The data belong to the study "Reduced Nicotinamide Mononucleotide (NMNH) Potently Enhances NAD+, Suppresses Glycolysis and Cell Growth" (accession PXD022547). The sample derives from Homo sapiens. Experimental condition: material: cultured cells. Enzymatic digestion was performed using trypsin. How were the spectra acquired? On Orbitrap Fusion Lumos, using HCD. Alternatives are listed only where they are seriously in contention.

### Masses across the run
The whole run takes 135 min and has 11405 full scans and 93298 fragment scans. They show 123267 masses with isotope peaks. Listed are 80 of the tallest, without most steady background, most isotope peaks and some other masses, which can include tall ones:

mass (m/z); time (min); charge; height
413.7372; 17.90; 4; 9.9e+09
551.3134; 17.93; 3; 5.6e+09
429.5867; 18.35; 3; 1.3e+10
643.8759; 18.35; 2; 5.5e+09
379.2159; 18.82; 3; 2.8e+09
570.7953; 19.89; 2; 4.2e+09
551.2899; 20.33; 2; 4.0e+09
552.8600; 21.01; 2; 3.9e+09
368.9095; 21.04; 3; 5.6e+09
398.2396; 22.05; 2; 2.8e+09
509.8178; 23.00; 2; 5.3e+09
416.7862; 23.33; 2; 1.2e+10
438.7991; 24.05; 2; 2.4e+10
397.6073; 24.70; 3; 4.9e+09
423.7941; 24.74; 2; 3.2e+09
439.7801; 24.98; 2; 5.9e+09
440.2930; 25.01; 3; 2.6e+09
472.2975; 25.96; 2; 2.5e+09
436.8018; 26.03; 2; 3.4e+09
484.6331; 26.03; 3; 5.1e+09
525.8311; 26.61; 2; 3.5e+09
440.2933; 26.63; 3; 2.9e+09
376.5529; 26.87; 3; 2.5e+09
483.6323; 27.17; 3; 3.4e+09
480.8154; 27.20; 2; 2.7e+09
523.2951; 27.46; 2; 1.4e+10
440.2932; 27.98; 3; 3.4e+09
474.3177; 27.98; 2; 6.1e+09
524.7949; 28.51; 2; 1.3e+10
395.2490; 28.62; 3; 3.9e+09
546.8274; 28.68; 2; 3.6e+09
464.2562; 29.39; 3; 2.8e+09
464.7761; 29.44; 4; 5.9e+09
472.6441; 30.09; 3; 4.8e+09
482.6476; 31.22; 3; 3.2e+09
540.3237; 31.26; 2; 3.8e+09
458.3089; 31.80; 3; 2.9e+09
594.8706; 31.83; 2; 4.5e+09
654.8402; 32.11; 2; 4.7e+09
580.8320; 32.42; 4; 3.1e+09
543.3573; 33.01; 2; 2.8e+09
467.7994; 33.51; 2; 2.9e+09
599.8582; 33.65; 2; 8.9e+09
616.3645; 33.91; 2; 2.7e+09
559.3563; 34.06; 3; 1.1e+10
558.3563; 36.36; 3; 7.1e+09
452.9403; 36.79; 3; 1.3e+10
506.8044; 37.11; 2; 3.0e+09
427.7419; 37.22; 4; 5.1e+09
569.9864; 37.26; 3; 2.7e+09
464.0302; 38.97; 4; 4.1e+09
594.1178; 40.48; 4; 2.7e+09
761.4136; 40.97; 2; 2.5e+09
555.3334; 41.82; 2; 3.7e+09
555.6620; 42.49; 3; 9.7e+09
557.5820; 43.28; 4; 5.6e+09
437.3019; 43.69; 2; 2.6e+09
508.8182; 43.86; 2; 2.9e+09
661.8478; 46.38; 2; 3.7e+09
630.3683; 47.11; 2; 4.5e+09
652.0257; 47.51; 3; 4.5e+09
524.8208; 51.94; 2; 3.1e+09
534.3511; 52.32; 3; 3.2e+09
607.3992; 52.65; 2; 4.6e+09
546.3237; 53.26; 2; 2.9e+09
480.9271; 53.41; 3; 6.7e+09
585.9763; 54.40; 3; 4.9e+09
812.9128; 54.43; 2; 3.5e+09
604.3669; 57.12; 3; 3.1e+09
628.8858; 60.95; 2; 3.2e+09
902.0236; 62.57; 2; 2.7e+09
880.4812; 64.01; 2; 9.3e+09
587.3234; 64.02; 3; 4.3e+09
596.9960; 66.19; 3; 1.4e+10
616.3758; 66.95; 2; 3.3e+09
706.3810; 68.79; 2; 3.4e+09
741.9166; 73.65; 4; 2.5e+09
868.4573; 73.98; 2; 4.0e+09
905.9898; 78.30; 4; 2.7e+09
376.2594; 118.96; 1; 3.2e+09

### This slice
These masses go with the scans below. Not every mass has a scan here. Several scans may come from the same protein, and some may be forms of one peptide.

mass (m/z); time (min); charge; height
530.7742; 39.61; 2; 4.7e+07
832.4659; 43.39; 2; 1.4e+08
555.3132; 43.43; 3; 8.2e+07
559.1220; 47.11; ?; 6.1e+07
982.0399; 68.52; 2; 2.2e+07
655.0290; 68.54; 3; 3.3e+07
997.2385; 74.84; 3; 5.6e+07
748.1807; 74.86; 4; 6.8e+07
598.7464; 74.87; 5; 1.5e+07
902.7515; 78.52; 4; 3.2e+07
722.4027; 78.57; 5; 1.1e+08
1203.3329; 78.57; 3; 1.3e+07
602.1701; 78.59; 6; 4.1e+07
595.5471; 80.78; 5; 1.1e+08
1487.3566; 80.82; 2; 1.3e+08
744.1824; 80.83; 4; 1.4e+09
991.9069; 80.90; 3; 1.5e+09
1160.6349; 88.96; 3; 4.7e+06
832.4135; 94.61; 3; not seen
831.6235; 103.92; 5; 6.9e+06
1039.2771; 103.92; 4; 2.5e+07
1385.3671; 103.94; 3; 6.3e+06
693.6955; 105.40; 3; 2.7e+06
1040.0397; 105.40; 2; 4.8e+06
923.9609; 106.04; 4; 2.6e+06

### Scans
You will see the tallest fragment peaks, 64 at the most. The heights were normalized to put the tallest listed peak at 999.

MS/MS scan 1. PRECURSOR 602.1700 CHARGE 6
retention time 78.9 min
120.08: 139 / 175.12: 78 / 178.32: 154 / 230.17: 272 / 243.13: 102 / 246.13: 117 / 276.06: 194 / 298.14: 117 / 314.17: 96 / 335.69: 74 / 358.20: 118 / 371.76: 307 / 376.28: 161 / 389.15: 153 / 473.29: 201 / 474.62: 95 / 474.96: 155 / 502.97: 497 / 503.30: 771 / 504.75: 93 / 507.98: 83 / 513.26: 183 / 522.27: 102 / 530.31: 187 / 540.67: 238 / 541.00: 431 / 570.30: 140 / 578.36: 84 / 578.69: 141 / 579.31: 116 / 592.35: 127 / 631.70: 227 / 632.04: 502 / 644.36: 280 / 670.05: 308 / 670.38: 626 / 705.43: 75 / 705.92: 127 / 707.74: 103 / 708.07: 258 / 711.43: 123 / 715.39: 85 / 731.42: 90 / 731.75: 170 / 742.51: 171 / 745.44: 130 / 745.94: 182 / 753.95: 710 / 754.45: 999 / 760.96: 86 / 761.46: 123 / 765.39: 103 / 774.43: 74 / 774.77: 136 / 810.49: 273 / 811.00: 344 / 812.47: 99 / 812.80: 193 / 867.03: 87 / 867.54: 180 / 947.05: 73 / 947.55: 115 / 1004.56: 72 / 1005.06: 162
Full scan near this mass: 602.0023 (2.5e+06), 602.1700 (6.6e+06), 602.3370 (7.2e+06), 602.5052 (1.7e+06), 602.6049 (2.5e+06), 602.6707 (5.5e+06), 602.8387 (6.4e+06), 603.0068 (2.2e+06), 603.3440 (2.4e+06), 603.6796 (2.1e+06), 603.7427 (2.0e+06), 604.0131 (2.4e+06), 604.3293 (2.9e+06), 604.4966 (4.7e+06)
Candidate: K(+229.16)DGNASGTTLLEALDC(+57.02)ILPPTRPTDK(+229.16)PLR
ID confidence: almost certain
Also possible: none in contention
Source protein: Elongation factor 1-alpha 1 (EEF1A1, P68104) (or a close relative)
Peak annotations:
120.08: 139 n/a / 175.12: 78 y1 / 178.32: 154 n/a / 230.17: 272 tag ion / 243.13: 102 n/a / 246.13: 117 n/a / 276.06: 194 n/a / 298.14: 117 n/a / 314.17: 96 b4-NH3++ / 335.69: 74 n/a / 358.20: 118 b5++ / 371.76: 307 y4++ / 376.28: 161 n/a / 389.15: 153 int(LDC(+57.02)) / 473.29: 201 b2 / 474.62: 95 n/a / 474.96: 155 n/a / 502.97: 497 y11+++ / 503.30: 771 y11+++ isotope / 504.75: 93 n/a / 507.98: 83 n/a / 513.26: 183 n/a / 522.27: 102 b9-H2O++ / 530.31: 187 b3 / 540.67: 238 y12+++ / 541.00: 431 y12+++ isotope / 570.30: 140 n/a / 578.36: 84 y13+++ / 578.69: 141 y13+++ isotope / 579.31: 116 n/a / 592.35: 127 n/a / 631.70: 227 y14+++ / 632.04: 502 y14+++ isotope / 644.36: 280 b4 / 670.05: 308 y15+++ / 670.38: 626 y15+++ isotope / 705.43: 75 y10++ / 705.92: 127 y10++ isotope / 707.74: 103 y16+++ / 708.07: 258 n/a / 711.43: 123 n/a / 715.39: 85 b5 / 731.42: 90 y17+++ / 731.75: 170 y17+++ isotope / 742.51: 171 y4 / 745.44: 130 y11-NH3++ / 745.94: 182 y11-NH3++ isotope / 753.95: 710 y11++ / 754.45: 999 y11++ isotope / 760.96: 86 n/a / 761.46: 123 n/a / 765.39: 103 n/a / 774.43: 74 y18+++ / 774.77: 136 y18+++ isotope / 810.49: 273 y12++ / 811.00: 344 y12++ isotope / 812.47: 99 n/a / 812.80: 193 n/a / 867.03: 87 y13++ / 867.54: 180 n/a / 947.05: 73 y14++ / 947.55: 115 y14++ isotope / 1004.56: 72 y15++ / 1005.06: 162 y15++ isotope

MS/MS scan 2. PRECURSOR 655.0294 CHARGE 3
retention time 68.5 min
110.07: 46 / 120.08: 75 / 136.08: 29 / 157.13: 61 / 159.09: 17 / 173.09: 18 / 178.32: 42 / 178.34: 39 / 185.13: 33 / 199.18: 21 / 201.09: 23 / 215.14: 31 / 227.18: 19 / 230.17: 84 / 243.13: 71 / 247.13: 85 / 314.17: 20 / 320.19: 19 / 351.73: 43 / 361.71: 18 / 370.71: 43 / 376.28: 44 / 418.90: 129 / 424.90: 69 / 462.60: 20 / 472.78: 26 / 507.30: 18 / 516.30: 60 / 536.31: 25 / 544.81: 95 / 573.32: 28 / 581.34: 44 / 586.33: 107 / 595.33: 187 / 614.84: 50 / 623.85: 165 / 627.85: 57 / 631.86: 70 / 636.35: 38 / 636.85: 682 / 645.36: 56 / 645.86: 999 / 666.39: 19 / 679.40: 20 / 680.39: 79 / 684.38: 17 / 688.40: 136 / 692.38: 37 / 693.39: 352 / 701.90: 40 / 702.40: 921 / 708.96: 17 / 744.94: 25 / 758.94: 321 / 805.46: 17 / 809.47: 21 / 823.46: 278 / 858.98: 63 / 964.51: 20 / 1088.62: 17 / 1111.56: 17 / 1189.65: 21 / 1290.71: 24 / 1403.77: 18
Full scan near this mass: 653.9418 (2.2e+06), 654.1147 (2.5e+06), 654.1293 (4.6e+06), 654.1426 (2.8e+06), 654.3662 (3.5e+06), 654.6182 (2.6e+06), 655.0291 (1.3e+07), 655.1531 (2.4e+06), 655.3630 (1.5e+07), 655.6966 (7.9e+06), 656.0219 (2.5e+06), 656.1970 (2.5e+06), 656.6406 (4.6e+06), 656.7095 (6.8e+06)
Candidate: (+229.16)-K(+229.16)DGNASGTTLLEALD
ID confidence: almost certain
Also possible: none in contention
Source protein: Elongation factor 1-alpha 1 (EEF1A1, P68104) (or a close relative)
Peak annotations:
110.07: 46 n/a / 120.08: 75 n/a / 136.08: 29 n/a / 157.13: 61 int(AL-CO) / 159.09: 17 n/a / 173.09: 18 int(EA-CO) / 178.32: 42 n/a / 178.34: 39 n/a / 185.13: 33 int(AL) / 199.18: 21 int(LL-CO) / 201.09: 23 int(EA) / 215.14: 31 int(TL) / 227.18: 19 int(LL) / 230.17: 84 tag ion / 243.13: 71 int(LE) / 247.13: 85 y2 / 314.17: 20 int(LEA) / 320.19: 19 n/a / 351.73: 43 b2++ / 361.71: 18 n/a / 370.71: 43 n/a / 376.28: 44 n/a / 418.90: 129 n/a / 424.90: 69 n/a / 462.60: 20 n/a / 472.78: 26 b5++ / 507.30: 18 b6-H2O++ / 516.30: 60 b6++ / 536.31: 25 n/a / 544.81: 95 b7++ / 573.32: 28 n/a / 581.34: 44 n/a / 586.33: 107 b8-H2O++ / 595.33: 187 b8++ / 614.84: 50 n/a / 623.85: 165 n/a / 627.85: 57 n/a / 631.86: 70 n/a / 636.35: 38 n/a / 636.85: 682 b9-H2O++ / 645.36: 56 n/a / 645.86: 999 b9++ / 666.39: 19 n/a / 679.40: 20 n/a / 680.39: 79 n/a / 684.38: 17 n/a / 688.40: 136 n/a / 692.38: 37 n/a / 693.39: 352 b10-H2O++ / 701.90: 40 n/a / 702.40: 921 b10++ / 708.96: 17 n/a / 744.94: 25 n/a / 758.94: 321 b11++ / 805.46: 17 n/a / 809.47: 21 n/a / 823.46: 278 b12++ / 858.98: 63 b13++ / 964.51: 20 n/a / 1088.62: 17 b7 / 1111.56: 17 n/a / 1189.65: 21 b8 / 1290.71: 24 b9 / 1403.77: 18 n/a

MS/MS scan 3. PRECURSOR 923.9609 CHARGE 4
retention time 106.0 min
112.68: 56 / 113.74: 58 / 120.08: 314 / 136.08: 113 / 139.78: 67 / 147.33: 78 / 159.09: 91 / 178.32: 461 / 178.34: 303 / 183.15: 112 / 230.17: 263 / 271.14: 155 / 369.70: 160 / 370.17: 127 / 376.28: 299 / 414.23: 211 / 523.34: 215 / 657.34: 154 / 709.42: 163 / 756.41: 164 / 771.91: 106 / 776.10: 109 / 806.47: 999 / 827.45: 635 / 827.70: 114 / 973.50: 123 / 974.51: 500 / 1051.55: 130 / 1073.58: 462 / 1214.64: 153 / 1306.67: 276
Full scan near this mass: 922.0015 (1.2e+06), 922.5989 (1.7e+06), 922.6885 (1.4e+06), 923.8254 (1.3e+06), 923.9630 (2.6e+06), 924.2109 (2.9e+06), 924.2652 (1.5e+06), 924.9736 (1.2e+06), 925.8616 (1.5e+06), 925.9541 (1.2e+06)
Candidate: (+229.16)-NPDTVAFVPISGWNGDNMLEPSANMPWFK(+229.16)
ID confidence: highly likely
Also possible: none in contention
Source protein: Elongation factor 1-alpha 1 (EEF1A1, P68104) (or a close relative)
Peak annotations:
112.68: 56 n/a / 113.74: 58 n/a / 120.08: 314 imm F / 136.08: 113 n/a / 139.78: 67 n/a / 147.33: 78 n/a / 159.09: 91 imm W / 178.32: 461 n/a / 178.34: 303 n/a / 183.15: 112 n/a / 230.17: 263 tag ion / 271.14: 155 n/a / 369.70: 160 n/a / 370.17: 127 int(PSAN) / 376.28: 299 y1 / 414.23: 211 n/a / 523.34: 215 y2 / 657.34: 154 b4 / 709.42: 163 y3 / 756.41: 164 b5 / 771.91: 106 n/a / 776.10: 109 n/a / 806.47: 999 y4 / 827.45: 635 b6 / 827.70: 114 n/a / 973.50: 123 n/a / 974.51: 500 b7 / 1051.55: 130 y6 / 1073.58: 462 b8 / 1214.64: 153 n/a / 1306.67: 276 y9

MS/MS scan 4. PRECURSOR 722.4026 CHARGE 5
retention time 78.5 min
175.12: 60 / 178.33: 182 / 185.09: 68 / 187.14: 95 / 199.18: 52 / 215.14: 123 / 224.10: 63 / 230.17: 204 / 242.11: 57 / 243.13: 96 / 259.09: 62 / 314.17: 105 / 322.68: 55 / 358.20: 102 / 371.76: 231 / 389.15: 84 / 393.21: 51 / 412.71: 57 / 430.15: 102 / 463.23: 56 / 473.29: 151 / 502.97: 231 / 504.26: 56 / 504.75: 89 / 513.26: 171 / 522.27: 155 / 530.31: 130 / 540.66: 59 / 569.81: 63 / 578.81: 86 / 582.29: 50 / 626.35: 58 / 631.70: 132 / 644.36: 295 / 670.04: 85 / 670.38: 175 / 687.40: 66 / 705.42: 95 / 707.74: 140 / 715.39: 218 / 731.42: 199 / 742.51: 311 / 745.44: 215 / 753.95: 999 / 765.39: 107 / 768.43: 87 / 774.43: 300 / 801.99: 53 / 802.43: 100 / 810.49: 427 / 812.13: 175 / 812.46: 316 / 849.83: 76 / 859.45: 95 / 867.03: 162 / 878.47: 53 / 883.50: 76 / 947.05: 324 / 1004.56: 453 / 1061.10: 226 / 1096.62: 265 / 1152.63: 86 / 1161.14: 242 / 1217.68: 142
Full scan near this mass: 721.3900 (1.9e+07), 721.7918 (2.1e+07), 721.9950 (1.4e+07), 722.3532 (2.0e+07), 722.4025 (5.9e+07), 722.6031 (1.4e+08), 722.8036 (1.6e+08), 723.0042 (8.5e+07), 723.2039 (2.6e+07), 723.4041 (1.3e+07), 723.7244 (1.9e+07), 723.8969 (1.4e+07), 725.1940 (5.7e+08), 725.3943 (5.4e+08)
Same neutral mass as scan 1, in a different charge state and at about the same time. Recurring here: scan 1's y13++, y14++, y14+++, y15++, y15+++, y16+++, y17+++ and y18+++.
Candidate: K(+229.16)DGNASGTTLLEALDC(+57.02)ILPPTRPTDK(+229.16)PLR
ID confidence: almost certain
Also possible: none in contention
Source protein: Elongation factor 1-alpha 1 (EEF1A1, P68104) (or a close relative)
Peak annotations:
175.12: 60 y1 / 178.33: 182 n/a / 185.09: 68 n/a / 187.14: 95 int(TL-CO) / 199.18: 52 n/a / 215.14: 123 int(TL) / 224.10: 63 n/a / 230.17: 204 tag ion / 242.11: 57 n/a / 243.13: 96 int(LE) / 259.09: 62 n/a / 314.17: 105 b4-NH3++ / 322.68: 55 b4++ / 358.20: 102 b5++ / 371.76: 231 y4++ / 389.15: 84 int(LDC(+57.02)) / 393.21: 51 b6-NH3++ / 412.71: 57 n/a / 430.15: 102 n/a / 463.23: 56 n/a / 473.29: 151 b2 / 502.97: 231 y11+++ / 504.26: 56 n/a / 504.75: 89 n/a / 513.26: 171 n/a / 522.27: 155 b9-H2O++ / 530.31: 130 b3 / 540.66: 59 y12+++ / 569.81: 63 n/a / 578.81: 86 b10-H2O++ / 582.29: 50 n/a / 626.35: 58 b4-H2O / 631.70: 132 y14+++ / 644.36: 295 b4 / 670.04: 85 y15+++ / 670.38: 175 y15+++ isotope / 687.40: 66 a5 / 705.42: 95 y10++ / 707.74: 140 y16+++ / 715.39: 218 b5 / 731.42: 199 y17+++ / 742.51: 311 y4 / 745.44: 215 y11-NH3++ / 753.95: 999 y11++ / 765.39: 107 n/a / 768.43: 87 n/a / 774.43: 300 y18+++ / 801.99: 53 y12-NH3++ / 802.43: 100 b6 / 810.49: 427 y12++ / 812.13: 175 y19+++ / 812.46: 316 y19+++ isotope / 849.83: 76 y20+++ / 859.45: 95 b7 / 867.03: 162 y13++ / 878.47: 53 n/a / 883.50: 76 y21+++ / 947.05: 324 y14++ / 1004.56: 453 y15++ / 1061.10: 226 y16++ / 1096.62: 265 y17++ / 1152.63: 86 y18-NH3++ / 1161.14: 242 y18++ / 1217.68: 142 y19++

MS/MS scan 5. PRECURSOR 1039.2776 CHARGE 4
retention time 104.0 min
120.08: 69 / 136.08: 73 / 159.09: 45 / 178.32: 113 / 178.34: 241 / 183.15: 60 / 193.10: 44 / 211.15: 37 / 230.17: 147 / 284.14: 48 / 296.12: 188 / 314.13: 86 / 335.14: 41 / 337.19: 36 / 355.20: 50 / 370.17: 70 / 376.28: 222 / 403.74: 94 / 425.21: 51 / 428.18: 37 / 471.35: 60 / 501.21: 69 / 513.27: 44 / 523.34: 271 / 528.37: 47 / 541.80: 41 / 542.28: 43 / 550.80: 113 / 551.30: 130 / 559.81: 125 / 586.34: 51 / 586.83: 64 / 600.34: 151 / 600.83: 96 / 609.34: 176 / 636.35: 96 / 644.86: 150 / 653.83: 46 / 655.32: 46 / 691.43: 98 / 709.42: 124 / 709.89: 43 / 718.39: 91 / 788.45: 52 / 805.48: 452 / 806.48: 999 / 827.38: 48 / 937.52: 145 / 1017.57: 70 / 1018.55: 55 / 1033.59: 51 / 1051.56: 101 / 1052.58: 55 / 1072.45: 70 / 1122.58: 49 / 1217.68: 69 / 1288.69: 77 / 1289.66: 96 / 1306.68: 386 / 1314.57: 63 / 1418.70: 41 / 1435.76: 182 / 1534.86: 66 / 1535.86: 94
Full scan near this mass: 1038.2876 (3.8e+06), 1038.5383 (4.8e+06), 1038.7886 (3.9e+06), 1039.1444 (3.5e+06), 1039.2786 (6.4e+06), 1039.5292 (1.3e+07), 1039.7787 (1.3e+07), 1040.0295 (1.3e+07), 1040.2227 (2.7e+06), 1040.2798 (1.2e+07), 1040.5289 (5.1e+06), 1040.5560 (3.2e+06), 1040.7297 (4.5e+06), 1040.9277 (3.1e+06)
Against scan 3, this peptide measures about 461.27 Da heavier. Shared peaks include that scan's y1, y2, y3, y4, y6 and y9. Shifted by that mass: scan 3's b5 to 1217.68 (b9 here), b6 to 1288.69 (b10 here), b7 to 1435.76 (b11 here), b8 to 1534.86 (b12 here).
Candidate: K(+229.16)IGYNPDTVAFVPISGWNGDNMLEPSANMPWFK(+229.16)
ID confidence: highly likely
Also possible: none in contention
Source protein: Elongation factor 1-alpha 1 (EEF1A1, P68104) (or a close relative)
Peak annotations:
120.08: 69 imm F / 136.08: 73 imm Y / 159.09: 45 imm W / 178.32: 113 n/a / 178.34: 241 n/a / 183.15: 60 int(PI-CO) / 193.10: 44 n/a / 211.15: 37 int(PI) / 230.17: 147 tag ion / 284.14: 48 int(PW) / 296.12: 188 int(PDT-H2O) / 314.13: 86 int(PDT) / 335.14: 41 n/a / 337.19: 36 n/a / 355.20: 50 n/a / 370.17: 70 int(PSAN) / 376.28: 222 y1 / 403.74: 94 y4++ / 425.21: 51 n/a / 428.18: 37 n/a / 471.35: 60 b2 / 501.21: 69 int(PSANM) / 513.27: 44 n/a / 523.34: 271 y2 / 528.37: 47 b3 / 541.80: 41 n/a / 542.28: 43 n/a / 550.80: 113 b8-H2O++ / 551.30: 130 b8-NH3++ / 559.81: 125 b8++ / 586.34: 51 n/a / 586.83: 64 n/a / 600.34: 151 b9-H2O++ / 600.83: 96 b9-NH3++ / 609.34: 176 b9++ / 636.35: 96 b10-NH3++ / 644.86: 150 b10++ / 653.83: 46 n/a / 655.32: 46 int(PISGWN) / 691.43: 98 b4 / 709.42: 124 y3 / 709.89: 43 b11-NH3++ / 718.39: 91 b11++ / 788.45: 52 b5-NH3 / 805.48: 452 b5 / 806.48: 999 y4 / 827.38: 48 n/a / 937.52: 145 y5 / 1017.57: 70 b7 / 1018.55: 55 n/a / 1033.59: 51 n/a / 1051.56: 101 y6 / 1052.58: 55 n/a / 1072.45: 70 n/a / 1122.58: 49 y7 / 1217.68: 69 b9 / 1288.69: 77 b10 / 1289.66: 96 y9-NH3 / 1306.68: 386 y9 / 1314.57: 63 n/a / 1418.70: 41 y10-NH3 / 1435.76: 182 b11 / 1534.86: 66 b12 / 1535.86: 94 b12 isotope

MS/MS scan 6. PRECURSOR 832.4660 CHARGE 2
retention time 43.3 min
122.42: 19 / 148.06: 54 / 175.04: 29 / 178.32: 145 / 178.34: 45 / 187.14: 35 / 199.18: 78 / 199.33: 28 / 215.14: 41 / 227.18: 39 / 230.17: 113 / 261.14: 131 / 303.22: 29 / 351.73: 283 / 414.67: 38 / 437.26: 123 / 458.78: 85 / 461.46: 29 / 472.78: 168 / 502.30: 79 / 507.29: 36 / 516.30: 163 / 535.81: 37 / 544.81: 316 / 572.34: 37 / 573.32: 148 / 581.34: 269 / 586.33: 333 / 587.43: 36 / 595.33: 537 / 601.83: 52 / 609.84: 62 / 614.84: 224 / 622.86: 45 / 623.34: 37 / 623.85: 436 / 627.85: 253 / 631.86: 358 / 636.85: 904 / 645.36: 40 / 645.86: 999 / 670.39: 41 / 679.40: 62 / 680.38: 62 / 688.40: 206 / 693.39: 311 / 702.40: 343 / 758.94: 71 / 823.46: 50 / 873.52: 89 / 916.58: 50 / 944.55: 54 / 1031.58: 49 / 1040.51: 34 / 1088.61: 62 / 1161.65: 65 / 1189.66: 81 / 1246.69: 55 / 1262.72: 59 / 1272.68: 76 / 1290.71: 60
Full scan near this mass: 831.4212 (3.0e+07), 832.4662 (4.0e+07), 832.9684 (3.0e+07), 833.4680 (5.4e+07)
Relative to scan 2, this peptide measures about 299.15 Da lighter. Recurring here: scan 2's b7, b7++, b8, b8++, b9, b9++, b10++ and b11++.
Candidate: (+229.16)-K(+229.16)DGNASGTTLLE
ID confidence: almost certain
Also possible: none in contention
Source protein: Elongation factor 1-alpha 1 (EEF1A1, P68104) (or a close relative)
Peak annotations:
122.42: 19 n/a / 148.06: 54 y1 / 175.04: 29 n/a / 178.32: 145 n/a / 178.34: 45 n/a / 187.14: 35 int(TL-CO) / 199.18: 78 int(LL-CO) / 199.33: 28 n/a / 215.14: 41 int(TL) / 227.18: 39 int(LL) / 230.17: 113 tag ion / 261.14: 131 y2 / 303.22: 29 n/a / 351.73: 283 n/a / 414.67: 38 n/a / 437.26: 123 n/a / 458.78: 85 n/a / 461.46: 29 n/a / 472.78: 168 n/a / 502.30: 79 n/a / 507.29: 36 b6-H2O++ / 516.30: 163 b6++ / 535.81: 37 b7-H2O++ / 544.81: 316 b7++ / 572.34: 37 n/a / 573.32: 148 n/a / 581.34: 269 n/a / 586.33: 333 b8-H2O++ / 587.43: 36 b1 / 595.33: 537 b8++ / 601.83: 52 n/a / 609.84: 62 n/a / 614.84: 224 n/a / 622.86: 45 n/a / 623.34: 37 n/a / 623.85: 436 n/a / 627.85: 253 n/a / 631.86: 358 n/a / 636.85: 904 b9-H2O++ / 645.36: 40 n/a / 645.86: 999 b9++ / 670.39: 41 n/a / 679.40: 62 n/a / 680.38: 62 n/a / 688.40: 206 n/a / 693.39: 311 b10-H2O++ / 702.40: 343 b10++ / 758.94: 71 b11++ / 823.46: 50 precursor-H2O++ / 873.52: 89 b4 / 916.58: 50 n/a / 944.55: 54 b5 / 1031.58: 49 b6 / 1040.51: 34 n/a / 1088.61: 62 b7 / 1161.65: 65 n/a / 1189.66: 81 b8 / 1246.69: 55 n/a / 1262.72: 59 n/a / 1272.68: 76 b9-H2O / 1290.71: 60 b9

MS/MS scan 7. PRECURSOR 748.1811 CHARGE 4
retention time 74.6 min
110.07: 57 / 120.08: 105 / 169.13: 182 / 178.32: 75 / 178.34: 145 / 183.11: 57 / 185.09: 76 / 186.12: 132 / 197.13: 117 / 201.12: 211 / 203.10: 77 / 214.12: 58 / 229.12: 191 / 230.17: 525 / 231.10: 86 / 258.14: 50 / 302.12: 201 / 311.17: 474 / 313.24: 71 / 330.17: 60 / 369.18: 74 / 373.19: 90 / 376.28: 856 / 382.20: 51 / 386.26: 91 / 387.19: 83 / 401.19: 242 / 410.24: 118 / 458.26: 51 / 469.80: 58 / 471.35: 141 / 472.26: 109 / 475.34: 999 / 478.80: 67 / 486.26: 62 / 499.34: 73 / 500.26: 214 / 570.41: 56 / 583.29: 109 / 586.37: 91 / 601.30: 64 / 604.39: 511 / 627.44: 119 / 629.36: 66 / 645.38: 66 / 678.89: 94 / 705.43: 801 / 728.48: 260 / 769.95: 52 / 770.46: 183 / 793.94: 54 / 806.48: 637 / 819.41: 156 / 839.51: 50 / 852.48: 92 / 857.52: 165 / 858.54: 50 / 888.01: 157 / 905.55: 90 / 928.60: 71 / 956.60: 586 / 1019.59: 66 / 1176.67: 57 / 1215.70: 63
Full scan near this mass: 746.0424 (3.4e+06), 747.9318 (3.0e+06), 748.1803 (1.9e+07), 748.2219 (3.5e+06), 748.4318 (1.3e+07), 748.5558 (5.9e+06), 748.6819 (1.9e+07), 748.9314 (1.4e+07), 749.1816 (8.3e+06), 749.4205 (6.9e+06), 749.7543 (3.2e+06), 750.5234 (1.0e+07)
Candidate: VETGVLK(+229.16)PGM(+15.99)VVTFAPVNVTTEVK(+229.16)
ID confidence: more likely than not
Also possible: VETGVLK(+229.16)P(+15.99)GMVVTFAPVNVTTEVK(+229.16) [less likely]
Localization is not certain.
Source protein: Elongation factor 1-alpha 1 (EEF1A1, P68104) (or a close relative)
Peak annotations under the best match:
110.07: 57 n/a / 120.08: 105 imm F / 169.13: 182 int(PV-CO) / 178.32: 75 n/a / 178.34: 145 n/a / 183.11: 57 n/a / 185.09: 76 int(TT-H2O) / 186.12: 132 int(VN-CO) / 197.13: 117 int(PV) / 201.12: 211 a2 / 203.10: 77 int(TT) / 214.12: 58 int(VN) / 229.12: 191 b2 / 230.17: 525 tag ion / 231.10: 86 int(ET) / 258.14: 50 int(TGV) / 302.12: 201 int(PGM(+15.99)) / 311.17: 474 int(PVN) / 313.24: 71 n/a / 330.17: 60 b3 / 369.18: 74 b4-H2O / 373.19: 90 n/a / 376.28: 856 y1 / 382.20: 51 n/a / 386.26: 91 n/a / 387.19: 83 b4 / 401.19: 242 int(PGM(+15.99)V) / 410.24: 118 int(PVNV) / 458.26: 51 a5 / 469.80: 58 b7-H2O++ / 471.35: 141 int(LK(+229.16)) / 472.26: 109 n/a / 475.34: 999 y2 / 478.80: 67 b7++ / 486.26: 62 b5 / 499.34: 73 n/a / 500.26: 214 int(PGM(+15.99)VV) / 570.41: 56 n/a / 583.29: 109 n/a / 586.37: 91 y3-H2O / 601.30: 64 int(PGM(+15.99)VVT) / 604.39: 511 y3 / 627.44: 119 int(GVLK(+229.16)) / 629.36: 66 b10++ / 645.38: 66 n/a / 678.89: 94 b11++ / 705.43: 801 y4 / 728.48: 260 n/a / 769.95: 52 b13-H2O++ / 770.46: 183 n/a / 793.94: 54 n/a / 806.48: 637 y5 / 819.41: 156 n/a / 839.51: 50 n/a / 852.48: 92 b14++ / 857.52: 165 n/a / 858.54: 50 n/a / 888.01: 157 b15++ / 905.55: 90 y6 / 928.60: 71 n/a / 956.60: 586 b7 / 1019.59: 66 y7 / 1176.67: 57 n/a / 1215.70: 63 y9

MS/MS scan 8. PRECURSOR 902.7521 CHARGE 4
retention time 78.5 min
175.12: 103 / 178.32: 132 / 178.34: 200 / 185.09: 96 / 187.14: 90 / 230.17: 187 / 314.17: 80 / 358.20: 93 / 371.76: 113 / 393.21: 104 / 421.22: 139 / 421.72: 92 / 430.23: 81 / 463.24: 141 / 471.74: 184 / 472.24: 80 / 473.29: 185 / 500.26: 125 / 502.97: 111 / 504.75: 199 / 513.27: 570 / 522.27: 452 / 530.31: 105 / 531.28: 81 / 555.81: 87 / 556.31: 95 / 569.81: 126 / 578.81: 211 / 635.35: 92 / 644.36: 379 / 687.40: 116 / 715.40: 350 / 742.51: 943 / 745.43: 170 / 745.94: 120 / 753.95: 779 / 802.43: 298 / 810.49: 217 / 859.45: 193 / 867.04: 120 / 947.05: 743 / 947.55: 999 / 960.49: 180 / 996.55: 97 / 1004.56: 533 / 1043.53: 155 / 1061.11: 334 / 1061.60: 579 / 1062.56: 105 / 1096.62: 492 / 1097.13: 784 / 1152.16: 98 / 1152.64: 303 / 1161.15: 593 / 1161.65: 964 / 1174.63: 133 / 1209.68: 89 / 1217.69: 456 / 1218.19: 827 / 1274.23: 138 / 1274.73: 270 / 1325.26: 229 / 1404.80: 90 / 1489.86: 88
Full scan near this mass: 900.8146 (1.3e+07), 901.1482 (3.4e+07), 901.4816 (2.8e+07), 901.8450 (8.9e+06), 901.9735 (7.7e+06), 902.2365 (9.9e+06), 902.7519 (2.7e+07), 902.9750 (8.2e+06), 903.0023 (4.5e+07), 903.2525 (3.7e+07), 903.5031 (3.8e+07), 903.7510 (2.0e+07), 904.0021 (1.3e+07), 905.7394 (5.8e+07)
The same neutral mass as scan 4, at another charge and at about the same time. Recurring here: that scan's y12++, y13++, y14++, y15++, y16++, y17++, y18++ and y19++.
Candidate: K(+229.16)DGNASGTTLLEALDC(+57.02)ILPPTRPTDK(+229.16)PLR
ID confidence: almost certain
Also possible: none in contention
Source protein: Elongation factor 1-alpha 1 (EEF1A1, P68104) (or a close relative)
Peak annotations:
175.12: 103 y1 / 178.32: 132 n/a / 178.34: 200 n/a / 185.09: 96 n/a / 187.14: 90 n/a / 230.17: 187 tag ion / 314.17: 80 int(LEA) / 358.20: 93 b5++ / 371.76: 113 y4++ / 393.21: 104 b6-NH3++ / 421.22: 139 b7-H2O++ / 421.72: 92 b7-NH3++ / 430.23: 81 b7++ / 463.24: 141 n/a / 471.74: 184 b8-H2O++ / 472.24: 80 b8-NH3++ / 473.29: 185 b2 / 500.26: 125 n/a / 502.97: 111 y11+++ / 504.75: 199 n/a / 513.27: 570 n/a / 522.27: 452 b9-H2O++ / 530.31: 105 b3 / 531.28: 81 b9++ / 555.81: 87 n/a / 556.31: 95 n/a / 569.81: 126 n/a / 578.81: 211 b10-H2O++ / 635.35: 92 b11-H2O++ / 644.36: 379 b4 / 687.40: 116 a5 / 715.40: 350 b5 / 742.51: 943 y4 / 745.43: 170 n/a / 745.94: 120 n/a / 753.95: 779 y11++ / 802.43: 298 b6 / 810.49: 217 y12++ / 859.45: 193 b7 / 867.04: 120 y13++ / 947.05: 743 y14++ / 947.55: 999 y14++ isotope / 960.49: 180 b8 / 996.55: 97 n/a / 1004.56: 533 y15++ / 1043.53: 155 b9-H2O / 1061.11: 334 y16++ / 1061.60: 579 n/a / 1062.56: 105 n/a / 1096.62: 492 y17++ / 1097.13: 784 y17++ isotope / 1152.16: 98 n/a / 1152.64: 303 y18-NH3++ / 1161.15: 593 y18++ / 1161.65: 964 y18++ isotope / 1174.63: 133 b10 / 1209.68: 89 n/a / 1217.69: 456 y19++ / 1218.19: 827 y19++ isotope / 1274.23: 138 y20++ / 1274.73: 270 y20++ isotope / 1325.26: 229 n/a / 1404.80: 90 n/a / 1489.86: 88 y11-NH3

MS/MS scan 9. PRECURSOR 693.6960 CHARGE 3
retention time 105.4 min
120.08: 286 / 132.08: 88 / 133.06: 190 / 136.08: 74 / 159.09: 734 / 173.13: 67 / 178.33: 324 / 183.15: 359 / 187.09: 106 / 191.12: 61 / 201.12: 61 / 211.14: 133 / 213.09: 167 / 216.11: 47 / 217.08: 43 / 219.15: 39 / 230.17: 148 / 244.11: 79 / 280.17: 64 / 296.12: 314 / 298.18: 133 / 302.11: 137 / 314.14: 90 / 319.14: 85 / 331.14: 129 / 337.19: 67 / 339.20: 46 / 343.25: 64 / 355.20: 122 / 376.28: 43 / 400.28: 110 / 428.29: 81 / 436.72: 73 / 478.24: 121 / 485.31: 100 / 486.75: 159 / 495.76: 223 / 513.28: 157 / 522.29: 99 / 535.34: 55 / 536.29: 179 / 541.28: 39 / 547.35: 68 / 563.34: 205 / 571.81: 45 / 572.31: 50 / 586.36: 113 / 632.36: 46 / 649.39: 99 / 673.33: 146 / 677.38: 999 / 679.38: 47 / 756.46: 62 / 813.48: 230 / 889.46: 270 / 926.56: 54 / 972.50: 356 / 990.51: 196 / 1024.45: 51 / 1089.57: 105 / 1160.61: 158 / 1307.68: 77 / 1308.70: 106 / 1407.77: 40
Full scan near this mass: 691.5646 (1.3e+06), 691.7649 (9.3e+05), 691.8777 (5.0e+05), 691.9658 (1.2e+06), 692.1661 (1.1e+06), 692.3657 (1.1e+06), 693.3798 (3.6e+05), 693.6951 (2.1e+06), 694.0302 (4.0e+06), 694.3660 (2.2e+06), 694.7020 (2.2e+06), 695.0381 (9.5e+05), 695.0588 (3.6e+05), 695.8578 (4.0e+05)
Candidate: (+229.16)-IGYNPDTVAFVPISGWN
ID confidence: almost certain
Also possible: none in contention
Source protein: Elongation factor 1-alpha 1 (EEF1A1, P68104) (or a close relative)
Peak annotations:
120.08: 286 imm F / 132.08: 88 n/a / 133.06: 190 y1 / 136.08: 74 imm Y / 159.09: 734 imm W / 173.13: 67 int(TV-CO) / 178.33: 324 n/a / 183.15: 359 int(PI-CO) / 187.09: 106 n/a / 191.12: 61 n/a / 201.12: 61 int(TV) / 211.14: 133 int(PI) / 213.09: 167 int(PD) / 216.11: 47 int(GW-CO) / 217.08: 43 int(DT) / 219.15: 39 n/a / 230.17: 148 tag ion / 244.11: 79 int(GW) / 280.17: 64 int(PIS-H2O) / 296.12: 314 int(PDT-H2O) / 298.18: 133 int(PIS) / 302.11: 137 y2-NH3 / 314.14: 90 int(PDT) / 319.14: 85 y2 / 331.14: 129 int(SGW) / 337.19: 67 n/a / 339.20: 46 n/a / 343.25: 64 b1 / 355.20: 122 int(PISG) / 376.28: 43 n/a / 400.28: 110 b2 / 428.29: 81 n/a / 436.72: 73 n/a / 478.24: 121 n/a / 485.31: 100 n/a / 486.75: 159 n/a / 495.76: 223 n/a / 513.28: 157 n/a / 522.29: 99 n/a / 535.34: 55 a3 / 536.29: 179 n/a / 541.28: 39 n/a / 547.35: 68 n/a / 563.34: 205 b3 / 571.81: 45 n/a / 572.31: 50 n/a / 586.36: 113 n/a / 632.36: 46 n/a / 649.39: 99 a4 / 673.33: 146 y6 / 677.38: 999 b4 / 679.38: 47 n/a / 756.46: 62 n/a / 813.48: 230 n/a / 889.46: 270 b6 / 926.56: 54 n/a / 972.50: 356 b7-H2O / 990.51: 196 b7 / 1024.45: 51 n/a / 1089.57: 105 b8 / 1160.61: 158 b9 / 1307.68: 77 b10 / 1308.70: 106 n/a / 1407.77: 40 n/a

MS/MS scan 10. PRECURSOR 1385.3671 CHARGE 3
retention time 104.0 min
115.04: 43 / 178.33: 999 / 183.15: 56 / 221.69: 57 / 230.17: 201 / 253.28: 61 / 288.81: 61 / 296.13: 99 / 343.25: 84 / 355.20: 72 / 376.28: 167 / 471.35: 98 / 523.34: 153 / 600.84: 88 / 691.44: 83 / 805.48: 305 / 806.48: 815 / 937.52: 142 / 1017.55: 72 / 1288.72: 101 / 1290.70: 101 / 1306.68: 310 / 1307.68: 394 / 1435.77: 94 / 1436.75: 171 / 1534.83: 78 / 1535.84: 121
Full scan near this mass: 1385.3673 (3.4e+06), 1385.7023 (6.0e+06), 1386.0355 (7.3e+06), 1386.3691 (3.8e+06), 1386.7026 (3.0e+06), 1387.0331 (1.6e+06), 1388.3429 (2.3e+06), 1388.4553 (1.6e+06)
Same neutral mass as scan 5, at another charge and at about the same time. The peaks in common include that scan's b10, b11, b12, y1, y2, y4, y5 and y9.
Candidate: K(+229.16)IGYNPDTVAFVPISGWNGDNMLEPSANMPWFK(+229.16)
ID confidence: about even
Also possible: (+229.16)-KIGYNPDTVAFVPISGWNGDNMLEPSANMPWFK(+229.16) [less likely]
Localization is not certain.
Source protein: Elongation factor 1-alpha 1 (EEF1A1, P68104) (or a close relative)
Peak annotations under the best match:
115.04: 43 n/a / 178.33: 999 n/a / 183.15: 56 n/a / 221.69: 57 n/a / 230.17: 201 tag ion / 253.28: 61 n/a / 288.81: 61 n/a / 296.13: 99 n/a / 343.25: 84 n/a / 355.20: 72 int(PISG) / 376.28: 167 y1 / 471.35: 98 b2 / 523.34: 153 y2 / 600.84: 88 n/a / 691.44: 83 b4 / 805.48: 305 b5 / 806.48: 815 y4 / 937.52: 142 y5 / 1017.55: 72 b7 / 1288.72: 101 b10 / 1290.70: 101 n/a / 1306.68: 310 y9 / 1307.68: 394 y9 isotope / 1435.77: 94 b11 / 1436.75: 171 n/a / 1534.83: 78 b12 / 1535.84: 121 b12 isotope

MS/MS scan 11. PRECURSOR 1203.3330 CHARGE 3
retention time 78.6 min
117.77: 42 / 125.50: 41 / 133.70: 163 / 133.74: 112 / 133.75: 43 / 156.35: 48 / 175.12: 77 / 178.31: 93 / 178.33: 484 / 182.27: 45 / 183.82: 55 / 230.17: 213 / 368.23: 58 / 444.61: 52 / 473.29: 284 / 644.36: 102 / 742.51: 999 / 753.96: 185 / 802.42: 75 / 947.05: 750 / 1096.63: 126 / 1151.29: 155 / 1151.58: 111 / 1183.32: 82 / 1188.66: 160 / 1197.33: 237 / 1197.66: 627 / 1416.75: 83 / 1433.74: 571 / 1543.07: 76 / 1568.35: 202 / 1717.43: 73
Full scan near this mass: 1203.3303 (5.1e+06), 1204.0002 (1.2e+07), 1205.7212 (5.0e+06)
Same neutral mass as scan 4, in a different charge state and at about the same time. Shared peaks include scan 4's b2, b4, b6, y1, y4, y11++, y14++ and y17++.
Candidate: K(+229.16)DGNASGTTLLEALDC(+57.02)ILPPTRPTDK(+229.16)PLR
ID confidence: more likely than not
Also possible: (+229.16)-KDGNASGTTLLEALDC(+57.02)ILPPTRPTDK(+229.16)PLR [less likely]
Localization is not certain.
Source protein: Elongation factor 1-alpha 1 (EEF1A1, P68104) (or a close relative)
Peak annotations under the best match:
117.77: 42 n/a / 125.50: 41 n/a / 133.70: 163 n/a / 133.74: 112 n/a / 133.75: 43 n/a / 156.35: 48 n/a / 175.12: 77 y1 / 178.31: 93 n/a / 178.33: 484 n/a / 182.27: 45 n/a / 183.82: 55 n/a / 230.17: 213 tag ion / 368.23: 58 y3-NH3 / 444.61: 52 n/a / 473.29: 284 b2 / 644.36: 102 b4 / 742.51: 999 y4 / 753.96: 185 y11++ / 802.42: 75 b6 / 947.05: 750 y14++ / 1096.63: 126 y17++ / 1151.29: 155 n/a / 1151.58: 111 n/a / 1183.32: 82 n/a / 1188.66: 160 n/a / 1197.33: 237 precursor-H2O+++ / 1197.66: 627 precursor-NH3+++ / 1416.75: 83 b12 / 1433.74: 571 b25++ / 1543.07: 76 n/a / 1568.35: 202 y27++ / 1717.43: 73 b28++

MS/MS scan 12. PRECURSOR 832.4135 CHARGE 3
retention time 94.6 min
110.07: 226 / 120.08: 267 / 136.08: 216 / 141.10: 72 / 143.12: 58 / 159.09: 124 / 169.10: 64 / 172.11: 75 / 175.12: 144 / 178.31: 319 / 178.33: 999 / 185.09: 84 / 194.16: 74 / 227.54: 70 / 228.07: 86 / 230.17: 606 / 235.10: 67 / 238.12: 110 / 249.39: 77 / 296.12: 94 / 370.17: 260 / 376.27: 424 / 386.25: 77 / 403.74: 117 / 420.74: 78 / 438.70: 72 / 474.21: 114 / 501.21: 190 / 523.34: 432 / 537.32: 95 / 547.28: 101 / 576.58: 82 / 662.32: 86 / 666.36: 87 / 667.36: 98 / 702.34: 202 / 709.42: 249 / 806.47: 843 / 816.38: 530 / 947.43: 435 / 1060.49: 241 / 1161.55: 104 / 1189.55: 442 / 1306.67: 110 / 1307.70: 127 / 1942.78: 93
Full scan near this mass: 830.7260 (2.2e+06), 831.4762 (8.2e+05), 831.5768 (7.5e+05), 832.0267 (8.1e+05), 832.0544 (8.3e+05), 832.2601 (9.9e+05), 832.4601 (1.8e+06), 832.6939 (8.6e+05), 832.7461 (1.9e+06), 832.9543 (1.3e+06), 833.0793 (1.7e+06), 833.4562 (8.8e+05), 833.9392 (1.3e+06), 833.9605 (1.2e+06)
Relative to scan 3, this peptide measures about 1197.60 Da lighter. The peaks in common include that scan's y1, y2, y3, y4 and y9.
Candidate: (+229.16)-WNGDNMLEPSANMPWFK(+229.16)
ID confidence: almost certain
Also possible: none in contention
Source protein: Elongation factor 1-alpha 1 (EEF1A1, P68104) (or a close relative)
Peak annotations:
110.07: 226 n/a / 120.08: 267 imm F / 136.08: 216 n/a / 141.10: 72 n/a / 143.12: 58 n/a / 159.09: 124 imm W / 169.10: 64 n/a / 172.11: 75 n/a / 175.12: 144 n/a / 178.31: 319 n/a / 178.33: 999 n/a / 185.09: 84 int(PS) / 194.16: 74 n/a / 227.54: 70 n/a / 228.07: 86 n/a / 230.17: 606 tag ion / 235.10: 67 n/a / 238.12: 110 n/a / 249.39: 77 n/a / 296.12: 94 n/a / 370.17: 260 int(PSAN) / 376.27: 424 y1 / 386.25: 77 n/a / 403.74: 117 y4++ / 420.74: 78 n/a / 438.70: 72 n/a / 474.21: 114 n/a / 501.21: 190 int(PSANM) / 523.34: 432 y2 / 537.32: 95 n/a / 547.28: 101 n/a / 576.58: 82 n/a / 662.32: 86 n/a / 666.36: 87 n/a / 667.36: 98 n/a / 702.34: 202 b4 / 709.42: 249 y3 / 806.47: 843 y4 / 816.38: 530 b5 / 947.43: 435 b6 / 1060.49: 241 b7 / 1161.55: 104 a8 / 1189.55: 442 b8 / 1306.67: 110 y9 / 1307.70: 127 n/a / 1942.78: 93 n/a

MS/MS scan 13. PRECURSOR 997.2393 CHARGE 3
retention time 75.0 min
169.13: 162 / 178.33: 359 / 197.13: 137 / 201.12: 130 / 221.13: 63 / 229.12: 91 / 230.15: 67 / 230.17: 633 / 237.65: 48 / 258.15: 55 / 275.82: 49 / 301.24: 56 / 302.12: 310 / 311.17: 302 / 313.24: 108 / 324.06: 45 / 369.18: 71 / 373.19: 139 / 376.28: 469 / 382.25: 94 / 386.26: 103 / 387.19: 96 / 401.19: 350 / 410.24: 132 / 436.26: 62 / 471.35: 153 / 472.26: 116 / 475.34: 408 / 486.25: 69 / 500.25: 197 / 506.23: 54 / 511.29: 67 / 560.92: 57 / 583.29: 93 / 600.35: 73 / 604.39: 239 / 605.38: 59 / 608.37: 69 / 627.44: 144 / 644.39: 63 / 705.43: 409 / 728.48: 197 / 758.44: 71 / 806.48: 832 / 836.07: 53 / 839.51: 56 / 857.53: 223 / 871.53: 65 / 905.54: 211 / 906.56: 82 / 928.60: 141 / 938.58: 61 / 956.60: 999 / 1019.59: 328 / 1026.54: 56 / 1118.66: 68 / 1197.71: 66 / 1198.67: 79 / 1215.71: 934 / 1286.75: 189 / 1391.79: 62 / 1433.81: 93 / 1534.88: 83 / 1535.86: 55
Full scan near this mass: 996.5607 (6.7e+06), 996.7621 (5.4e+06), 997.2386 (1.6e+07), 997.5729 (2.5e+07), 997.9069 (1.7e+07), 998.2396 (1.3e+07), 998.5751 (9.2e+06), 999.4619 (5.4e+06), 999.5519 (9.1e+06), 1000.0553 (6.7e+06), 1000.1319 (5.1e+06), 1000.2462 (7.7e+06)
Candidate: VETGVLK(+229.16)PGM(+15.99)VVTFAPVNVTTEVK(+229.16)
ID confidence: highly likely
Also possible: VETGVLK(+229.16)P(+15.99)GMVVTFAPVNVTTEVK(+229.16) [less likely]
Localization is not certain.
Source protein: Elongation factor 1-alpha 1 (EEF1A1, P68104) (or a close relative)
Peak annotations under the best match:
169.13: 162 int(PV-CO) / 178.33: 359 n/a / 197.13: 137 int(PV) / 201.12: 130 a2 / 221.13: 63 n/a / 229.12: 91 b2 / 230.15: 67 n/a / 230.17: 633 tag ion / 237.65: 48 n/a / 258.15: 55 int(TGV) / 275.82: 49 n/a / 301.24: 56 n/a / 302.12: 310 int(PGM(+15.99)) / 311.17: 302 int(PVN) / 313.24: 108 n/a / 324.06: 45 n/a / 369.18: 71 b4-H2O / 373.19: 139 n/a / 376.28: 469 y1 / 382.25: 94 n/a / 386.26: 103 n/a / 387.19: 96 b4 / 401.19: 350 int(PGM(+15.99)V) / 410.24: 132 int(PVNV) / 436.26: 62 n/a / 471.35: 153 int(LK(+229.16)) / 472.26: 116 n/a / 475.34: 408 y2 / 486.25: 69 b5 / 500.25: 197 int(PGM(+15.99)VV) / 506.23: 54 n/a / 511.29: 67 int(PVNVT) / 560.92: 57 n/a / 583.29: 93 n/a / 600.35: 73 n/a / 604.39: 239 y3 / 605.38: 59 n/a / 608.37: 69 y9++ / 627.44: 144 int(GVLK(+229.16)) / 644.39: 63 n/a / 705.43: 409 y4 / 728.48: 197 n/a / 758.44: 71 n/a / 806.48: 832 y5 / 836.07: 53 n/a / 839.51: 56 n/a / 857.53: 223 n/a / 871.53: 65 n/a / 905.54: 211 y6 / 906.56: 82 n/a / 928.60: 141 a7 / 938.58: 61 b7-H2O / 956.60: 999 b7 / 1019.59: 328 y7 / 1026.54: 56 n/a / 1118.66: 68 y8 / 1197.71: 66 y9-H2O / 1198.67: 79 y9-NH3 / 1215.71: 934 y9 / 1286.75: 189 y10 / 1391.79: 62 n/a / 1433.81: 93 y11 / 1534.88: 83 y12 / 1535.86: 55 n/a

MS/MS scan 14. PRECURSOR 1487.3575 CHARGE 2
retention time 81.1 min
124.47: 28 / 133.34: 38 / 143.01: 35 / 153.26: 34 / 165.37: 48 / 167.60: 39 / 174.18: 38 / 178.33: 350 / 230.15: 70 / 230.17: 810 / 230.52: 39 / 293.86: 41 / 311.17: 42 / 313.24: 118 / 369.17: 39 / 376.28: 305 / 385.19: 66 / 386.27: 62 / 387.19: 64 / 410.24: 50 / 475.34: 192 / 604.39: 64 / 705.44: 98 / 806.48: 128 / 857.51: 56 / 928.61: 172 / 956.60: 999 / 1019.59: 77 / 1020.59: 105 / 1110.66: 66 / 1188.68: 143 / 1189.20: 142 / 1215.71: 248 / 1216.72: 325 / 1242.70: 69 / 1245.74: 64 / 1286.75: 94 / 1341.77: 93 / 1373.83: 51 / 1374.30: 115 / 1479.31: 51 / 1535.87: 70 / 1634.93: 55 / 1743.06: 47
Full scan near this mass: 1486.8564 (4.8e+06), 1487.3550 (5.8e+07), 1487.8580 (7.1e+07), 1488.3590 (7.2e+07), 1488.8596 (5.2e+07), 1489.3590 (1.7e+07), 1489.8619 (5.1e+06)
Against scan 13, this peptide measures about 16.00 Da lighter. The peaks in common include scan 13's y1, y2, y3, y4, y5, y7, y9 and y10.
Candidate: VETGVLK(+229.16)PGMVVTFAPVNVTTEVK(+229.16)
ID confidence: highly likely
Also possible: none in contention
Source protein: Elongation factor 1-alpha 1 (EEF1A1, P68104) (or a close relative)
Peak annotations:
124.47: 28 n/a / 133.34: 38 n/a / 143.01: 35 n/a / 153.26: 34 n/a / 165.37: 48 n/a / 167.60: 39 n/a / 174.18: 38 n/a / 178.33: 350 n/a / 230.15: 70 n/a / 230.17: 810 tag ion / 230.52: 39 n/a / 293.86: 41 n/a / 311.17: 42 int(PVN) / 313.24: 118 n/a / 369.17: 39 b4-H2O / 376.28: 305 y1 / 385.19: 66 int(PGMV) / 386.27: 62 n/a / 387.19: 64 b4 / 410.24: 50 n/a / 475.34: 192 y2 / 604.39: 64 y3 / 705.44: 98 y4 / 806.48: 128 y5 / 857.51: 56 n/a / 928.61: 172 a7 / 956.60: 999 b7 / 1019.59: 77 y7 / 1020.59: 105 n/a / 1110.66: 66 b9 / 1188.68: 143 n/a / 1189.20: 142 n/a / 1215.71: 248 y9 / 1216.72: 325 y9 isotope / 1242.70: 69 n/a / 1245.74: 64 n/a / 1286.75: 94 y10 / 1341.77: 93 n/a / 1373.83: 51 n/a / 1374.30: 115 n/a / 1479.31: 51 n/a / 1535.87: 70 n/a / 1634.93: 55 n/a / 1743.06: 47 n/a

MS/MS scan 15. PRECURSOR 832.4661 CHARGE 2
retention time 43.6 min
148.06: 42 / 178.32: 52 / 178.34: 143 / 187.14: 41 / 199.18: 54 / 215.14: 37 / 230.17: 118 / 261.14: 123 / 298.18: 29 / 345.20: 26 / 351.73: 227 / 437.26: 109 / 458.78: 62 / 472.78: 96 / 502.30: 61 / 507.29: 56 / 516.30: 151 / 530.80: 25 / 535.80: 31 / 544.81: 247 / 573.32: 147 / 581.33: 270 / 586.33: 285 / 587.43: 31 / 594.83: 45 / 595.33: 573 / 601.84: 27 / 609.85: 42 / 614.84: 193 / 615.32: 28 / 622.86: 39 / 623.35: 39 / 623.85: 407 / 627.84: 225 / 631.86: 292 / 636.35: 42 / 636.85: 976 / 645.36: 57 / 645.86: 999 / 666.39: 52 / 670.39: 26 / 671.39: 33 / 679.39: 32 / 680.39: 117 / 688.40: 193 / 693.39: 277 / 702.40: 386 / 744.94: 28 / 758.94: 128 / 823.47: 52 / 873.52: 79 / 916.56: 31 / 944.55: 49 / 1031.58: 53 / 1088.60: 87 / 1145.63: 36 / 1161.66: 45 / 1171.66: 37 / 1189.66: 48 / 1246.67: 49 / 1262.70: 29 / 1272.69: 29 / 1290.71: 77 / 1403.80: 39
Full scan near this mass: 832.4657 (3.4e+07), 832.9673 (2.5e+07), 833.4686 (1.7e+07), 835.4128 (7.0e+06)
The same precursor as scan 6 and at about the same time. Recurring here: scan 6's b8, b8++, b9, b9++, b10++, b11++, y1 and y2.
Candidate: (+229.16)-K(+229.16)DGNASGTTLLE
ID confidence: almost certain
Also possible: none in contention
Source protein: Elongation factor 1-alpha 1 (EEF1A1, P68104) (or a close relative)
Peak annotations:
148.06: 42 y1 / 178.32: 52 n/a / 178.34: 143 n/a / 187.14: 41 int(TL-CO) / 199.18: 54 n/a / 215.14: 37 int(TL) / 230.17: 118 tag ion / 261.14: 123 y2 / 298.18: 29 n/a / 345.20: 26 n/a / 351.73: 227 n/a / 437.26: 109 n/a / 458.78: 62 n/a / 472.78: 96 n/a / 502.30: 61 n/a / 507.29: 56 b6-H2O++ / 516.30: 151 b6++ / 530.80: 25 n/a / 535.80: 31 b7-H2O++ / 544.81: 247 b7++ / 573.32: 147 n/a / 581.33: 270 n/a / 586.33: 285 b8-H2O++ / 587.43: 31 b1 / 594.83: 45 n/a / 595.33: 573 b8++ / 601.84: 27 n/a / 609.85: 42 n/a / 614.84: 193 n/a / 615.32: 28 y6-H2O / 622.86: 39 n/a / 623.35: 39 n/a / 623.85: 407 n/a / 627.84: 225 n/a / 631.86: 292 n/a / 636.35: 42 n/a / 636.85: 976 b9-H2O++ / 645.36: 57 n/a / 645.86: 999 b9++ / 666.39: 52 n/a / 670.39: 26 n/a / 671.39: 33 n/a / 679.39: 32 n/a / 680.39: 117 n/a / 688.40: 193 n/a / 693.39: 277 b10-H2O++ / 702.40: 386 b10++ / 744.94: 28 n/a / 758.94: 128 b11++ / 823.47: 52 precursor-H2O++ / 873.52: 79 b4 / 916.56: 31 a5 / 944.55: 49 b5 / 1031.58: 53 b6 / 1088.60: 87 b7 / 1145.63: 36 n/a / 1161.66: 45 a8 / 1171.66: 37 b8-H2O / 1189.66: 48 b8 / 1246.67: 49 n/a / 1262.70: 29 a9 / 1272.69: 29 b9-H2O / 1290.71: 77 b9 / 1403.80: 39 b10

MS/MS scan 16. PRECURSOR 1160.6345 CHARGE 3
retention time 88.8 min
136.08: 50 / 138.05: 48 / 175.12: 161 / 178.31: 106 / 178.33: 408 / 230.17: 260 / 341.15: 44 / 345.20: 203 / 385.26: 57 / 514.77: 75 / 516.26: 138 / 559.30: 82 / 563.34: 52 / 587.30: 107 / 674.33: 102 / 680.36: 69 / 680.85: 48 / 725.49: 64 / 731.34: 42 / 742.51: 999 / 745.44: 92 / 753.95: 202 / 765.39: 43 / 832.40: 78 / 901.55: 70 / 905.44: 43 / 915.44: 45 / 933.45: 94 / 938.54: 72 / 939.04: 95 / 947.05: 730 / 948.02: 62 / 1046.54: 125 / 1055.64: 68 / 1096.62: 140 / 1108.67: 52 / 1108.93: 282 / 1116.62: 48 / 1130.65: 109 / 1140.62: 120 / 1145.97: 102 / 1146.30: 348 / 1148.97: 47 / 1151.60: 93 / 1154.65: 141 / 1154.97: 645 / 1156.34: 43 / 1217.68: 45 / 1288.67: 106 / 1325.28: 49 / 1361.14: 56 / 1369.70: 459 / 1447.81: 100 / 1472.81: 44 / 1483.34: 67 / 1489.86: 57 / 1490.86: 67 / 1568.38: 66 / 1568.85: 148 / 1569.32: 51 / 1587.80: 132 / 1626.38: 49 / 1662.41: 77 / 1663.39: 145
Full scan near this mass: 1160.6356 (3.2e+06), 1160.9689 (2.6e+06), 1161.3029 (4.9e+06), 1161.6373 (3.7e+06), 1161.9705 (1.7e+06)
Compared with scan 1, the neutral mass is about 128.09 Da lighter. Shared peaks include scan 1's y1, y4, y11++ and y14++. Shifted by that mass: scan 1's b2 to 345.20 (b1 here), b4 to 516.26 (b3 here), b5 to 587.30 (b4 here).
Candidate: (+229.16)-DGNASGTTLLEALDC(+57.02)ILPPTRPTDK(+229.16)PLR
ID confidence: almost certain
Also possible: none in contention
Source protein: Elongation factor 1-alpha 1 (EEF1A1, P68104) (or a close relative)
Peak annotations:
136.08: 50 n/a / 138.05: 48 n/a / 175.12: 161 y1 / 178.31: 106 n/a / 178.33: 408 n/a / 230.17: 260 tag ion / 341.15: 44 n/a / 345.20: 203 b1 / 385.26: 57 y3 / 514.77: 75 n/a / 516.26: 138 b3 / 559.30: 82 a4 / 563.34: 52 n/a / 587.30: 107 b4 / 674.33: 102 b5 / 680.36: 69 n/a / 680.85: 48 n/a / 725.49: 64 y4-NH3 / 731.34: 42 b6 / 742.51: 999 y4 / 745.44: 92 y11-NH3++ / 753.95: 202 y11++ / 765.39: 43 n/a / 832.40: 78 b7 / 901.55: 70 n/a / 905.44: 43 n/a / 915.44: 45 b8-H2O / 933.45: 94 b8 / 938.54: 72 y14-NH3++ / 939.04: 95 y14-NH3++ isotope / 947.05: 730 y14++ / 948.02: 62 n/a / 1046.54: 125 b9 / 1055.64: 68 y7 / 1096.62: 140 y17++ / 1108.67: 52 n/a / 1108.93: 282 n/a / 1116.62: 48 n/a / 1130.65: 109 n/a / 1140.62: 120 n/a / 1145.97: 102 n/a / 1146.30: 348 n/a / 1148.97: 47 n/a / 1151.60: 93 n/a / 1154.65: 141 precursor-H2O+++ / 1154.97: 645 precursor-NH3+++ / 1156.34: 43 n/a / 1217.68: 45 y19++ / 1288.67: 106 b11 / 1325.28: 49 n/a / 1361.14: 56 n/a / 1369.70: 459 b24++ / 1447.81: 100 n/a / 1472.81: 44 n/a / 1483.34: 67 n/a / 1489.86: 57 y11-NH3 / 1490.86: 67 y11-NH3 isotope / 1568.38: 66 y27++ / 1568.85: 148 n/a / 1569.32: 51 n/a / 1587.80: 132 b14 / 1626.38: 49 n/a / 1662.41: 77 n/a / 1663.39: 145 n/a

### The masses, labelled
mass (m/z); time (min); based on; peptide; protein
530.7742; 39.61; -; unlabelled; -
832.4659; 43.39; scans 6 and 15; (+229.16)-K(+229.16)DGNASGTTLLE; EEF1A1 (or a close relative)
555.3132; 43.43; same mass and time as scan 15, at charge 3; (+229.16)-K(+229.16)DGNASGTTLLE; EEF1A1 (or a close relative)
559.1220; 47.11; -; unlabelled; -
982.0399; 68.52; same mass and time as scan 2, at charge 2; (+229.16)-K(+229.16)DGNASGTTLLEALD; EEF1A1 (or a close relative)
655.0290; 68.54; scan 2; (+229.16)-K(+229.16)DGNASGTTLLEALD; EEF1A1 (or a close relative)
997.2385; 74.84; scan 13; VETGVLK(+229.16)PGM(+15.99)VVTFAPVNVTTEVK(+229.16) (site uncertain); EEF1A1 (or a close relative)
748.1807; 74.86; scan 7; VETGVLK(+229.16)PGM(+15.99)VVTFAPVNVTTEVK(+229.16) (site uncertain); EEF1A1 (or a close relative)
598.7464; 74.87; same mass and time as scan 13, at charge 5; VETGVLK(+229.16)PGM(+15.99)VVTFAPVNVTTEVK(+229.16) (site uncertain); EEF1A1 (or a close relative)
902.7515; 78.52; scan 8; K(+229.16)DGNASGTTLLEALDC(+57.02)ILPPTRPTDK(+229.16)PLR; EEF1A1 (or a close relative)
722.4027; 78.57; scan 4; K(+229.16)DGNASGTTLLEALDC(+57.02)ILPPTRPTDK(+229.16)PLR; EEF1A1 (or a close relative)
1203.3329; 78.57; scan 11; K(+229.16)DGNASGTTLLEALDC(+57.02)ILPPTRPTDK(+229.16)PLR (site uncertain); EEF1A1 (or a close relative)
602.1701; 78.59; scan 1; K(+229.16)DGNASGTTLLEALDC(+57.02)ILPPTRPTDK(+229.16)PLR; EEF1A1 (or a close relative)
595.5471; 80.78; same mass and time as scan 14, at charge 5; VETGVLK(+229.16)PGMVVTFAPVNVTTEVK(+229.16); EEF1A1 (or a close relative)
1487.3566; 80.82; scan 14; VETGVLK(+229.16)PGMVVTFAPVNVTTEVK(+229.16); EEF1A1 (or a close relative)
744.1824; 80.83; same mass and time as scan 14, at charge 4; VETGVLK(+229.16)PGMVVTFAPVNVTTEVK(+229.16); EEF1A1 (or a close relative)
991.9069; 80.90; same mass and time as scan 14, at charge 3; VETGVLK(+229.16)PGMVVTFAPVNVTTEVK(+229.16); EEF1A1 (or a close relative)
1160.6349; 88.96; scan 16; (+229.16)-DGNASGTTLLEALDC(+57.02)ILPPTRPTDK(+229.16)PLR; EEF1A1 (or a close relative)
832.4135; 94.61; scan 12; (+229.16)-WNGDNMLEPSANMPWFK(+229.16); EEF1A1 (or a close relative)
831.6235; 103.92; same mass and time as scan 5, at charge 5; K(+229.16)IGYNPDTVAFVPISGWNGDNMLEPSANMPWFK(+229.16); EEF1A1 (or a close relative)
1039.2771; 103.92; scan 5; K(+229.16)IGYNPDTVAFVPISGWNGDNMLEPSANMPWFK(+229.16); EEF1A1 (or a close relative)
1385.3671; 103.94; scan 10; K(+229.16)IGYNPDTVAFVPISGWNGDNMLEPSANMPWFK(+229.16) (site uncertain); EEF1A1 (or a close relative)
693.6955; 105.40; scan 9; (+229.16)-IGYNPDTVAFVPISGWN; EEF1A1 (or a close relative)
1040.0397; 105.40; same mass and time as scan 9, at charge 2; (+229.16)-IGYNPDTVAFVPISGWN; EEF1A1 (or a close relative)
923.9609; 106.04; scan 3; (+229.16)-NPDTVAFVPISGWNGDNMLEPSANMPWFK(+229.16); EEF1A1 (or a close relative)

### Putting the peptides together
- Scans 1, 2, 3, 4, 5, 6, 7, 8, 9, 10, 11, 12, 13, 14, 15 and 16: 9 peptides of Elongation factor 1-alpha 1 (EEF1A1, P68104). These scans cover residues 180-212, 219-247 and 267-290 of its 462 residues. Each could also come from a close relative.